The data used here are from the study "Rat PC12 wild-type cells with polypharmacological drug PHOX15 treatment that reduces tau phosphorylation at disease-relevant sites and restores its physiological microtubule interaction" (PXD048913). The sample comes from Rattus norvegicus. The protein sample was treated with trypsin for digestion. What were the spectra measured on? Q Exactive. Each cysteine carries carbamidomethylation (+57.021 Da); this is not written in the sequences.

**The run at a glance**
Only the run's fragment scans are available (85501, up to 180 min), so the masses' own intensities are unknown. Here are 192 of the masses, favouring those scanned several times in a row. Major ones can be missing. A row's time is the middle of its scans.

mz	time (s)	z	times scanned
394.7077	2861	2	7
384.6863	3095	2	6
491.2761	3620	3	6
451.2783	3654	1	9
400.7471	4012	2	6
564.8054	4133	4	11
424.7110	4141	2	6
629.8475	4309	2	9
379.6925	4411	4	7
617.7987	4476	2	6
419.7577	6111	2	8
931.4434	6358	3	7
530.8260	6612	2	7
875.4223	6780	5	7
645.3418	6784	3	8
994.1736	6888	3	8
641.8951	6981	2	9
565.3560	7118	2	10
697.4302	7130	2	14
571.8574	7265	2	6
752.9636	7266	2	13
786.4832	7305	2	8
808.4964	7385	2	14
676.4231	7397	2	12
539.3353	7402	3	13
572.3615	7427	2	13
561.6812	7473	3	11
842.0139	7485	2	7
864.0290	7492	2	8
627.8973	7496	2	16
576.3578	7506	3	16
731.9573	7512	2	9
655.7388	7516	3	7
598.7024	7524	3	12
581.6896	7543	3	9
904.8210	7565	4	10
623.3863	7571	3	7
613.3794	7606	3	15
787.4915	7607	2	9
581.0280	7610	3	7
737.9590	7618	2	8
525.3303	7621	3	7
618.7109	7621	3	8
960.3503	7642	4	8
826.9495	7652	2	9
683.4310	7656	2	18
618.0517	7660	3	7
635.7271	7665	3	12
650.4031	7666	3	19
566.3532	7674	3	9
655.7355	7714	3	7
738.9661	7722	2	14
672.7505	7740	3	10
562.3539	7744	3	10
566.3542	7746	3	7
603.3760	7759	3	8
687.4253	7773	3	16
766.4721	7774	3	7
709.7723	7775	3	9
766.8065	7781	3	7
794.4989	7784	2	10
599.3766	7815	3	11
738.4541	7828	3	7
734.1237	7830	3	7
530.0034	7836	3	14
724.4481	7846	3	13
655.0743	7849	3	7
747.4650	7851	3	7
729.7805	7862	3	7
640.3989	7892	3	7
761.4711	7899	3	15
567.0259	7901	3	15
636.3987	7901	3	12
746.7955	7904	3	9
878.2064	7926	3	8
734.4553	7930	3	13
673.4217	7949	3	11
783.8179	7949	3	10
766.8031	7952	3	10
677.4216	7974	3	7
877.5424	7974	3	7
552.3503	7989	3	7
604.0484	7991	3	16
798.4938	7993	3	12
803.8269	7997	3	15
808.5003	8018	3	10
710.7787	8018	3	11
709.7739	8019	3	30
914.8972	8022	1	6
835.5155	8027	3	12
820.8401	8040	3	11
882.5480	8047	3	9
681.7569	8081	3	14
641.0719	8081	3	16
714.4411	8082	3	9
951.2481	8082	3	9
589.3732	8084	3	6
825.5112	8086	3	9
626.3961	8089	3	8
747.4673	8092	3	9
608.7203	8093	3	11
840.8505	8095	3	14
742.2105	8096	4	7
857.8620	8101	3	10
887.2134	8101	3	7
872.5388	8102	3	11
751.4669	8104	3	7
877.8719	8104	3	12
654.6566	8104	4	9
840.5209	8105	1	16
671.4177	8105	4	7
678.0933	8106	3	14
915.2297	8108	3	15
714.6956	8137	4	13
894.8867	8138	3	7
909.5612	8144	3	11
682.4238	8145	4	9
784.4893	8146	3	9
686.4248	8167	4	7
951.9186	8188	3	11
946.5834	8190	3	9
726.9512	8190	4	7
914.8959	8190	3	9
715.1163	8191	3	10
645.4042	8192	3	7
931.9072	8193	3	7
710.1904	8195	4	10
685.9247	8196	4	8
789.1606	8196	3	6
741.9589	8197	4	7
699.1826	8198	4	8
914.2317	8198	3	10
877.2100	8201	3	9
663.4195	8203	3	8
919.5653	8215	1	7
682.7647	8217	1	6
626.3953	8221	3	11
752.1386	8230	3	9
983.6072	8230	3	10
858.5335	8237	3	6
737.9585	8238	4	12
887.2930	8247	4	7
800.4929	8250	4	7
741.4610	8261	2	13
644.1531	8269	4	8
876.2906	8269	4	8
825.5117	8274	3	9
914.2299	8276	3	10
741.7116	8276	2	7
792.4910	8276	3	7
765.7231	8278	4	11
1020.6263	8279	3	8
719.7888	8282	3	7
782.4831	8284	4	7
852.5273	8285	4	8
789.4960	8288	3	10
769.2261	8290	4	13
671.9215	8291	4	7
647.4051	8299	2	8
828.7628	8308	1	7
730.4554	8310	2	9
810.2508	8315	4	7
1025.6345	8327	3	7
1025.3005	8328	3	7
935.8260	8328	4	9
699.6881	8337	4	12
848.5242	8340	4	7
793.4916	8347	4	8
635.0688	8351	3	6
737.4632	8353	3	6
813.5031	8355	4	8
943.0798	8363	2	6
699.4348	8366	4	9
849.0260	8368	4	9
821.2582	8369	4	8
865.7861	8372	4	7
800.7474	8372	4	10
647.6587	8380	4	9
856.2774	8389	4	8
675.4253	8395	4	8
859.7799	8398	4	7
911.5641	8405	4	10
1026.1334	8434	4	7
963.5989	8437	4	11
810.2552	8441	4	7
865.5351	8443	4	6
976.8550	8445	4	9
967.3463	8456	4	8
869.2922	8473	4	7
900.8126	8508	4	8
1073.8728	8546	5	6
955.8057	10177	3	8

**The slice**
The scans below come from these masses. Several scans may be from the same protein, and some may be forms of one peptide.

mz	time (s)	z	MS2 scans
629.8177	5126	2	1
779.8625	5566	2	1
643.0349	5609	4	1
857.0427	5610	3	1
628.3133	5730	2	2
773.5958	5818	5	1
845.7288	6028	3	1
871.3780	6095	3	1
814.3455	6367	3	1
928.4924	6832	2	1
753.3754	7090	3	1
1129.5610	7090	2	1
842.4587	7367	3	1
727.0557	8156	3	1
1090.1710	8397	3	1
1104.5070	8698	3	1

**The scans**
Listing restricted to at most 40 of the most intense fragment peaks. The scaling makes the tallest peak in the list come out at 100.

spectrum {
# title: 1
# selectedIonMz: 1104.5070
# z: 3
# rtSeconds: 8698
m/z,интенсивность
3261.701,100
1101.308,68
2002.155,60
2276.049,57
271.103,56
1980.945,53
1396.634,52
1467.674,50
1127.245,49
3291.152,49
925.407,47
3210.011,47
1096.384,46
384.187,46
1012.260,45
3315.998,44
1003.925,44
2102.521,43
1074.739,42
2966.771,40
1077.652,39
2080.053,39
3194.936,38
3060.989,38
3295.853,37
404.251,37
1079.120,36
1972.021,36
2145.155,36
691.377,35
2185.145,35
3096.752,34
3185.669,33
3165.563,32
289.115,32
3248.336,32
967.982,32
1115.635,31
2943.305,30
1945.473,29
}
Hits:
1. (carb)-SGTIFDNFLITNDEAYAEEFGNETWGVTK: less likely, 35%
Source protein: Calreticulin (Calr, P18418), if the peptide is right
Annotation: y4 (404.251), y6 (691.377), y12 (1396.634), y13 (1467.674), b3 (289.115), b8 (925.407), b3-H2O (271.103), b4-H2O (384.187)

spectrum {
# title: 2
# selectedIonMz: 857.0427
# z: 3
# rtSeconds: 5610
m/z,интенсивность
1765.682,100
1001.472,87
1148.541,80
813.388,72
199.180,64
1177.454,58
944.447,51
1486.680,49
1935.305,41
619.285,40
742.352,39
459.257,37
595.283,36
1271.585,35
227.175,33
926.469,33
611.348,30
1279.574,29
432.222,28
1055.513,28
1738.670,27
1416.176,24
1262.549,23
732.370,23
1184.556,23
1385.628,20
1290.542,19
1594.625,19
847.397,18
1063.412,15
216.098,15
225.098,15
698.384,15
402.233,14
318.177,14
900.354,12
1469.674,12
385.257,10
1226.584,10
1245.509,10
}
Hits:
1. KDMHGDSEYNIMFGPDICGPGTK: almost certain, 99%
Source protein: Calreticulin (Calr, P18418)
Annotation: y4 (402.233), y5 (459.257), y6 (619.285), y7 (732.370), y8 (847.397), y9 (944.447), y10 (1001.472), y11 (1148.541), y12 (1279.574), b8 (900.354), b9 (1063.412), b10 (1177.454), b11 (1290.542), y12-NH3 (1262.549)

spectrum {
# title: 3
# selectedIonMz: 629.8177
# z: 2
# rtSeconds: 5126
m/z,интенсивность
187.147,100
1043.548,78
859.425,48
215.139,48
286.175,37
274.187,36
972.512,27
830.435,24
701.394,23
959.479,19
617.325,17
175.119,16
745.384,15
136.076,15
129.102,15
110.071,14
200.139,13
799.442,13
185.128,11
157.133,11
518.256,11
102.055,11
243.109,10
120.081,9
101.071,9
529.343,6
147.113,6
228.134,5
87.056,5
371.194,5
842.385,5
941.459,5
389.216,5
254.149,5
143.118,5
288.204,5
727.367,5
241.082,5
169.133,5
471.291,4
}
Hits:
1. EGLEEGDQILR: almost certain, 99%
Source protein: Tight junction protein ZO-1 (Tjp1, A0A0G2K2P5)
Annotation: y1 (175.119), y2 (288.204), y4 (529.343), y6 (701.394), y7 (830.435), y8 (959.479), a1 (102.055), imm Q (101.071)
Probable co-eluting peptide: TIALNQVEDVR [z=2] - b2 (215.139), y2 (274.187), b3 (286.175), y3 (389.216), y4 (518.256), y5 (617.325), y6 (745.384), y7 (859.425), y8 (972.512), y9 (1043.548)

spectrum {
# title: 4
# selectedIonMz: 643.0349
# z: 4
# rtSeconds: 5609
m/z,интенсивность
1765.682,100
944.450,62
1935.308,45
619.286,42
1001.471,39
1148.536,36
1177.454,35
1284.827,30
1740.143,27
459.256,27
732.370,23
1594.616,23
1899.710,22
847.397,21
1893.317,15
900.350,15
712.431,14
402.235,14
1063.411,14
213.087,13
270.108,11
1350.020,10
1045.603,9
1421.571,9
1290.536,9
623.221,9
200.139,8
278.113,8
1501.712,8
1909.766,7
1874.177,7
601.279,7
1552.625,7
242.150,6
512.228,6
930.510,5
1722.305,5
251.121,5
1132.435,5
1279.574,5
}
Same neutral mass as scan 2, at another charge and at about the same time. Recurring here: that scan's y5, y6, y7, y8, y9, y10, y11 and y12.
Hits:
1. KDMHGDSEYNIMFGPDICGPGTK: almost certain, 99%
Source protein: Calreticulin (Calr, P18418)
Annotation: y4 (402.235), y5 (459.256), y6 (619.286), y7 (732.370), y8 (847.397), y9 (944.450), y10 (1001.471), y11 (1148.536), y12 (1279.574), b4 (512.228), b8 (900.350), b9 (1063.411), b10 (1177.454), b11 (1290.536), b12 (1421.571), y6-H2O (601.279), internal PD (213.087), internal GPD (270.108), internal YN (278.113)

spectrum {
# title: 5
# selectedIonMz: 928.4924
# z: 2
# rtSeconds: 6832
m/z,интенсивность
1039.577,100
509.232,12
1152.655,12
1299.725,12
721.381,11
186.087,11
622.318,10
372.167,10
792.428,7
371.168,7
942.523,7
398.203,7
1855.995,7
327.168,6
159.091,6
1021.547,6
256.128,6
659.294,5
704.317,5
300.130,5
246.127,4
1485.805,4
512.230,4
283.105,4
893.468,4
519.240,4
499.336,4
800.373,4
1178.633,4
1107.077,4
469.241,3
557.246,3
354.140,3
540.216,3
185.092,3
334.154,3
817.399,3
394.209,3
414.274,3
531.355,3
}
Hits:
1. GQNAWFLPPQADIVATK: almost certain, 99%
Source protein: Amino acid transporter heavy chain SLC3A2 (Slc3a2, Q794F9)
Annotation: y5 (531.355), y9 (942.523), y10 (1039.577), y11 (1152.655), y12 (1299.725), y13 (1485.805), b2 (186.087), b3 (300.130), b4 (371.168), b5 (557.246), b6 (704.317), b7 (817.399), b3-NH3 (283.105), b4-NH3 (354.140), b5-NH3 (540.216), b7-NH3 (800.373), internal WF (334.154), internal NAW (372.167), internal PPQA (394.209), internal PPQAD (509.232), internal PPQADI (622.318), imm W (159.091)

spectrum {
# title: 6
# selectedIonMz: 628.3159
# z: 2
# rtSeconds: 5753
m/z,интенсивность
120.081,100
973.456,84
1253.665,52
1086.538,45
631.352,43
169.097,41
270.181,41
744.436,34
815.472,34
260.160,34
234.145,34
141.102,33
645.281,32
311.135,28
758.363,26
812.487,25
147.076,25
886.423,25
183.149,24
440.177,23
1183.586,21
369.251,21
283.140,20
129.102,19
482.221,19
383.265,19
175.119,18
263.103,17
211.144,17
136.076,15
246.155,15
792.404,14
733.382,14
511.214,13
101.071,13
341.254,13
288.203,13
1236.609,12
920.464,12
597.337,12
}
Hits:
1. FDFLVANSQSK: more likely than not, 70%
Source protein: Synergin gamma (Synrg, Q9JKC9), if the peptide is right
Annotation: y2 (234.145), y7 (733.382), b2 (263.103), y1-H2O (129.102), imm Q (101.071), imm F (120.081)

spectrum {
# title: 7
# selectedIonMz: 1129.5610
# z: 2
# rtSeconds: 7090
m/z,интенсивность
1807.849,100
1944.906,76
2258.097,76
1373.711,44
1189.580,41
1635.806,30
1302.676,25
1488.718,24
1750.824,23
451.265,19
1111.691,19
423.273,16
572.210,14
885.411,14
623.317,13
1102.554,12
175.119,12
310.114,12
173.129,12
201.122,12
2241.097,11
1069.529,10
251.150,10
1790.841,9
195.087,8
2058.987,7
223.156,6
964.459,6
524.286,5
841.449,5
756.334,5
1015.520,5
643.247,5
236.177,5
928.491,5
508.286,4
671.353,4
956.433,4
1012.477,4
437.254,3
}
Hits:
1. SLLHGDFDALSSSSGLFSYVR: almost certain, 99%
Source protein: Amino acid transporter heavy chain SLC3A2 (Slc3a2, Q794F9)
Annotation: y1 (175.119), y3 (437.254), y4 (524.286), y5 (671.353), y7 (841.449), y8 (928.491), y9 (1015.520), y10 (1102.554), y11 (1189.580), y12 (1302.676), y13 (1373.711), y14 (1488.718), y15 (1635.806), y16 (1750.824), y17 (1807.849), y18 (1944.906), b2 (201.122), b4 (451.265), b5 (508.286), b6 (623.317), b8 (885.411), b9 (956.433), b10 (1069.529), y17-NH3 (1790.841), y18-NH3++ (964.459), a2 (173.129), a4 (423.273), precursor (2258.097), internal HG (195.087), internal LH-CO (223.156), internal LH (251.150), internal HGD (310.114)

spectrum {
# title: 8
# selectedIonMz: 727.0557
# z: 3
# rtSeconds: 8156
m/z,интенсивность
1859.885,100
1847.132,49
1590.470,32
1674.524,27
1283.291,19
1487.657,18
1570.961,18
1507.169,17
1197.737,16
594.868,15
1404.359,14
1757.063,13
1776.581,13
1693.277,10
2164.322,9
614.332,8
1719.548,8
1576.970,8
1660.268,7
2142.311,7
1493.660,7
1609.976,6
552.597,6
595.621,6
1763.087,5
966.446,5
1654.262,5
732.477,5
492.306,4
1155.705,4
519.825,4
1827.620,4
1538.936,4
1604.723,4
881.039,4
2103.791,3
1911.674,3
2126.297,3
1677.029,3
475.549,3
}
Hits:
1. GIQTLADPGSFDSSAFALLLR: about even, 60%
Source protein: COMM domain-containing protein 3 (Commd3, Q6P9U3), if the peptide is right
Annotation: y6 (732.477)

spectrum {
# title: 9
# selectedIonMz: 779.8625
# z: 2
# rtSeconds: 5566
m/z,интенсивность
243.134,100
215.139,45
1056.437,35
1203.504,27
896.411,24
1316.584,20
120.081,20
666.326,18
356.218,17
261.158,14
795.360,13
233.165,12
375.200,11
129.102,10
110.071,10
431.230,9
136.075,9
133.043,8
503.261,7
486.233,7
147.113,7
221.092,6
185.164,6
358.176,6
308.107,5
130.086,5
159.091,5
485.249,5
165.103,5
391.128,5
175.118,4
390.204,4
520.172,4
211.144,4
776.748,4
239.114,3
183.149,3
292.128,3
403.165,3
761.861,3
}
Hits:
1. IELFCTEYQNNK: almost certain, 99%
Source protein: COMM domain-containing protein 3 (Commd3, Q6P9U3)
Annotation: y1 (147.113), y2 (261.158), y3 (375.200), y4 (503.261), y5 (666.326), y6 (795.360), y7 (896.411), y8 (1056.437), y9 (1203.504), y10 (1316.584), b2 (243.134), b3 (356.218), y1-H2O (129.102), y1-NH3 (130.086), y3-NH3 (358.176), y4-H2O (485.249), y4-NH3 (486.233), a2 (215.139), internal YQ (292.128), internal FC (308.107), internal ELF (390.204), internal CTE (391.128), imm F (120.081), imm C(cam) (133.043), imm Y (136.075)

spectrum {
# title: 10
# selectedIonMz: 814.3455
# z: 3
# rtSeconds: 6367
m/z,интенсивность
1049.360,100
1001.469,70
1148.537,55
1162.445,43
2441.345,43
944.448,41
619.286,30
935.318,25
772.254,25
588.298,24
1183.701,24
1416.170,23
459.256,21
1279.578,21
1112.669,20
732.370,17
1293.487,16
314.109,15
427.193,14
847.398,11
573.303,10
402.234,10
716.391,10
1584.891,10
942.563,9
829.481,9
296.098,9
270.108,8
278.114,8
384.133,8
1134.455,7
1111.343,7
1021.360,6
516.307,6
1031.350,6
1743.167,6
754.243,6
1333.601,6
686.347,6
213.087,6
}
Relative to scan 2, this peptide measures about 128.09 Da lighter. Recurring here: scan 2's y5, y6, y7, y8, y9, y10, y11 and y12. Moved by the same mass: scan 2's b8 to 772.254 (b7 here), b9 to 935.318 (b8 here), b10 to 1049.360 (b9 here), b11 to 1162.445 (b10 here).
Hits:
1. DMHGDSEYNIMFGPDICGPGTK: almost certain, 99%
Source protein: Calreticulin (Calr, P18418)
Annotation: y4 (402.234), y5 (459.256), y6 (619.286), y7 (732.370), y8 (847.398), y9 (944.448), y10 (1001.469), y11 (1148.537), y12 (1279.578), b3 (384.133), b7 (772.254), b8 (935.318), b9 (1049.360), b10 (1162.445), b11 (1293.487), b7-H2O (754.243), b9-H2O (1031.350), a9 (1021.360), a10 (1134.455), internal PD (213.087), internal GPD (270.108), internal YN (278.114)

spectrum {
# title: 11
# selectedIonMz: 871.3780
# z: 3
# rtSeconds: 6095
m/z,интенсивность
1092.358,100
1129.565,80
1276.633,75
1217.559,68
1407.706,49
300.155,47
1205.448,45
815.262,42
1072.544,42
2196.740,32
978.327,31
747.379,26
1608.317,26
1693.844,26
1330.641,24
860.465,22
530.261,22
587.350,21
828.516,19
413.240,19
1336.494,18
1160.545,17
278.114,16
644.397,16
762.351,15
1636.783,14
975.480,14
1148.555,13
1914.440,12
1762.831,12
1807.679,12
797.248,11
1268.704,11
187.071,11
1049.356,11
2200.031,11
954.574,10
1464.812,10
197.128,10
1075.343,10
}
Hits:
1. (carb)-DMHGDSEYNIMFGPDICGPGTKK: about even, 40%
Source protein: Calreticulin (Calr, P18418), if the peptide is right
Annotation: y6 (587.350), y7 (747.379), y8 (860.465), y10 (1072.544), y11 (1129.565), y12 (1276.633), b7 (815.262), b8 (978.327), b9 (1092.358), b10 (1205.448), b11 (1336.494), b7-H2O (797.248), b9-NH3 (1075.343), internal YN (278.114)

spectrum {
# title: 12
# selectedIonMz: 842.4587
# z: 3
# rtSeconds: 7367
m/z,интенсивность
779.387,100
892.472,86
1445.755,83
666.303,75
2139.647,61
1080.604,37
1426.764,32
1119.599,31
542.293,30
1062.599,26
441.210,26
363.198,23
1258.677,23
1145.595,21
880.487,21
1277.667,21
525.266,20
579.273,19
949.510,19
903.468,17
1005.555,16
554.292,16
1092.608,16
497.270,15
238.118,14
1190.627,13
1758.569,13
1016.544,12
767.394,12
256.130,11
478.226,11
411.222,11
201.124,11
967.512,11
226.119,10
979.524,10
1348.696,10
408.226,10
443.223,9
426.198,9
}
Hits:
1. VGASNLPAGISLPASANLLLSTDSTR: almost certain, 99%
Source protein: Amino acid transporter heavy chain SLC3A2 (Slc3a2, Q794F9)
Annotation: y3 (363.198), y4 (478.226), y5 (579.273), y6 (666.303), y7 (779.387), y8 (892.472), y9 (1005.555), y10 (1119.599), y11 (1190.627), y12 (1277.667), y13 (1348.696), y14 (1445.755), b6 (542.293), b10 (880.487), b11 (967.512), b12 (1080.604), b6-NH3 (525.266), b11-H2O (949.510), b12-H2O (1062.599), internal IS (201.124), internal PAG (226.119), internal PAS-H2O (238.118), internal PAS (256.130), internal PASAN (441.210), internal PASANL (554.292)

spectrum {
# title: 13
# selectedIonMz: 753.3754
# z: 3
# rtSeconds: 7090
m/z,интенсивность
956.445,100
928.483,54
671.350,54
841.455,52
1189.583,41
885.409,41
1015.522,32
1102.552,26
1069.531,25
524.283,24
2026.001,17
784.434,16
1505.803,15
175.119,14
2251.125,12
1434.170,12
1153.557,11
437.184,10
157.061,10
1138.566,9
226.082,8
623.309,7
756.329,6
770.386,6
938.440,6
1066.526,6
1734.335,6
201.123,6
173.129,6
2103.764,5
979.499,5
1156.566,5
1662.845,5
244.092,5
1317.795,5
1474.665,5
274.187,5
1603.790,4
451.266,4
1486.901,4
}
Same neutral mass as scan 7, in a different charge state and at about the same time. The peaks in common include scan 7's y1, y4, y5, y7, y8, y9, y10 and y11.
Hits:
1. SLLHGDFDALSSSSGLFSYVR: almost certain, 99%
Source protein: Amino acid transporter heavy chain SLC3A2 (Slc3a2, Q794F9)
Annotation: y1 (175.119), y2 (274.187), y4 (524.283), y5 (671.350), y6 (784.434), y7 (841.455), y8 (928.483), y9 (1015.522), y10 (1102.552), y11 (1189.583), b2 (201.123), b4 (451.266), b6 (623.309), b7 (770.386), b8 (885.409), b9 (956.445), b10 (1069.531), b11 (1156.566), b9-H2O (938.440), a2 (173.129)

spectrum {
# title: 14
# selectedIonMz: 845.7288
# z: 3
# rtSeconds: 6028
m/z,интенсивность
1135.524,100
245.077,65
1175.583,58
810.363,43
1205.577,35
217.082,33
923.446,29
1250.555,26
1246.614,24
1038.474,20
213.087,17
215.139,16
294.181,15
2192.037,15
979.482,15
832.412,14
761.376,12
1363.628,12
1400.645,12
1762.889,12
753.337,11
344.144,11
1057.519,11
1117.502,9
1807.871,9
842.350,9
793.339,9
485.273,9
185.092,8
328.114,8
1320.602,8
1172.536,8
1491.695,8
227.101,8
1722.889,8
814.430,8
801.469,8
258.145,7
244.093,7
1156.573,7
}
Hits:
1. DEVNETDLKQIDPDLGSQEDFK: almost certain, 99%
Source protein: Amino acid transporter heavy chain SLC3A2 (Slc3a2, Q794F9)
Annotation: y2 (294.181), y6 (753.337), y7 (810.363), y8 (923.446), y9 (1038.474), y10 (1135.524), y11 (1250.555), y12 (1363.628), y13 (1491.695), y19 (2192.037), b2 (245.077), b3 (344.144), b10 (1172.536), b12 (1400.645), y7-NH3 (793.339), a2 (217.082), internal DP-CO (185.092), internal DP (213.087), internal NE (244.093), internal LGS (258.145), internal DPD (328.114), internal DLKQ (485.273)

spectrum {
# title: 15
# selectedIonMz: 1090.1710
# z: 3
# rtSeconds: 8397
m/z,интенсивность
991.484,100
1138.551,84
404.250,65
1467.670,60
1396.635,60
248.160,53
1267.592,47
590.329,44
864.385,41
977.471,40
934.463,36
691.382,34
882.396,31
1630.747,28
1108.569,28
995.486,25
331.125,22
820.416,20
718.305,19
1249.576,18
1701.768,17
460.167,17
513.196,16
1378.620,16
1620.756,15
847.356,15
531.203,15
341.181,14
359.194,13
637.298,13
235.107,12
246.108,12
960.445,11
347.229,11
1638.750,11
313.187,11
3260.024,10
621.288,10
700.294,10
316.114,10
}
Hits:
1. SGTIFDNFLITNDEAYAEEFGNETWGVTK: almost certain, 99%
Source protein: Calreticulin (Calr, P18418)
Annotation: y2 (248.160), y3 (347.229), y4 (404.250), y5 (590.329), y6 (691.382), y7 (820.416), y8 (934.463), y9 (991.484), y10 (1138.551), y11 (1267.592), y12 (1396.635), y13 (1467.670), y14 (1630.747), y15 (1701.768), b3 (246.108), b4 (359.194), b6 (621.288), b8 (882.396), b9 (995.486), b10 (1108.569), b15 (1638.750), y11-H2O (1249.576), y12-H2O (1378.620), b4-H2O (341.181), b7-NH3 (718.305), b8-H2O (864.385), b9-H2O (977.471), b15-H2O (1620.756), internal AY (235.107), internal DEA (316.114), internal TND (331.125), internal TNDE (460.167)

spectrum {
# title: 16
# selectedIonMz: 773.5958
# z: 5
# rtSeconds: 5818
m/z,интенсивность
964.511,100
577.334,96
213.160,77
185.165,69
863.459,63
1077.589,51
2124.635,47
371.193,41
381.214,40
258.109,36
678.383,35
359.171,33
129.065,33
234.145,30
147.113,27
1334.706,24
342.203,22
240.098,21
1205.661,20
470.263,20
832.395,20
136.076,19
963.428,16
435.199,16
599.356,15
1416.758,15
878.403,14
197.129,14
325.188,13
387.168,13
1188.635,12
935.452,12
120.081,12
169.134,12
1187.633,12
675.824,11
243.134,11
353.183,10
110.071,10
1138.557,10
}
Hits:
1. RYDPTQAMPPPPPLPSQYSQPVPPLSNSSLHIHSK: about even, 60%
Source protein: Tight junction protein ZO-1 (Tjp1, A0A0G2K2P5), if the peptide is right
Annotation: y1 (147.113), y2 (234.145), y13 (1416.758), b3 (435.199), b7 (832.395), b8 (963.428), imm H (110.071), imm Y (136.076)
Probable co-eluting peptide: VLEQLTGQTPVFSK [z=2] - b2 (213.160), b3 (342.203), y3 (381.214), b4 (470.263), y5 (577.334), y6 (678.383), y8 (863.459), y9 (964.511), y10 (1077.589), y11 (1205.661)

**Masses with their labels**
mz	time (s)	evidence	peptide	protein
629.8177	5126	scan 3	EGLEEGDQILR	Tjp1
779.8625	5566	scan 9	IELFCTEYQNNK	Commd3
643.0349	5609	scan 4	KDMHGDSEYNIMFGPDICGPGTK	Calr
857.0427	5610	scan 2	KDMHGDSEYNIMFGPDICGPGTK	Calr
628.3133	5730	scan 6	FDFLVANSQSK (uncertain)	Synrg, if the peptide is right
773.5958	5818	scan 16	RYDPTQAMPPPPPLPSQYSQPVPPLSNSSLHIHSK (uncertain)	Tjp1, if the peptide is right
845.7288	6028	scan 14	DEVNETDLKQIDPDLGSQEDFK	Slc3a2
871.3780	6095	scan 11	(carb)-DMHGDSEYNIMFGPDICGPGTKK (only a guess)	Calr, if the peptide is right
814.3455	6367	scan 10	DMHGDSEYNIMFGPDICGPGTK	Calr
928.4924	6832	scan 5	GQNAWFLPPQADIVATK	Slc3a2
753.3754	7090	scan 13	SLLHGDFDALSSSSGLFSYVR	Slc3a2
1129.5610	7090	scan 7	SLLHGDFDALSSSSGLFSYVR	Slc3a2
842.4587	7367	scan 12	VGASNLPAGISLPASANLLLSTDSTR	Slc3a2
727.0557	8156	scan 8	GIQTLADPGSFDSSAFALLLR (uncertain)	Commd3, if the peptide is right
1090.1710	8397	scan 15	SGTIFDNFLITNDEAYAEEFGNETWGVTK	Calr
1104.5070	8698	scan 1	(carb)-SGTIFDNFLITNDEAYAEEFGNETWGVTK (only a guess)	Calr, if the peptide is right

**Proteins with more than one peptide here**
- Scans 2, 4, 10 and 15: 3 peptides of Calreticulin (Calr, P18418). These scans cover residues 120-142 and 323-351 of its 416 residues. Scans 1 and 11 may belong here too.
- Scans 5, 7, 12, 13 and 14: 4 peptides of Amino acid transporter heavy chain SLC3A2 (Slc3a2, Q794F9). These scans cover residues 163-184, 207-223, 429-449 and 472-497 of its 527 residues.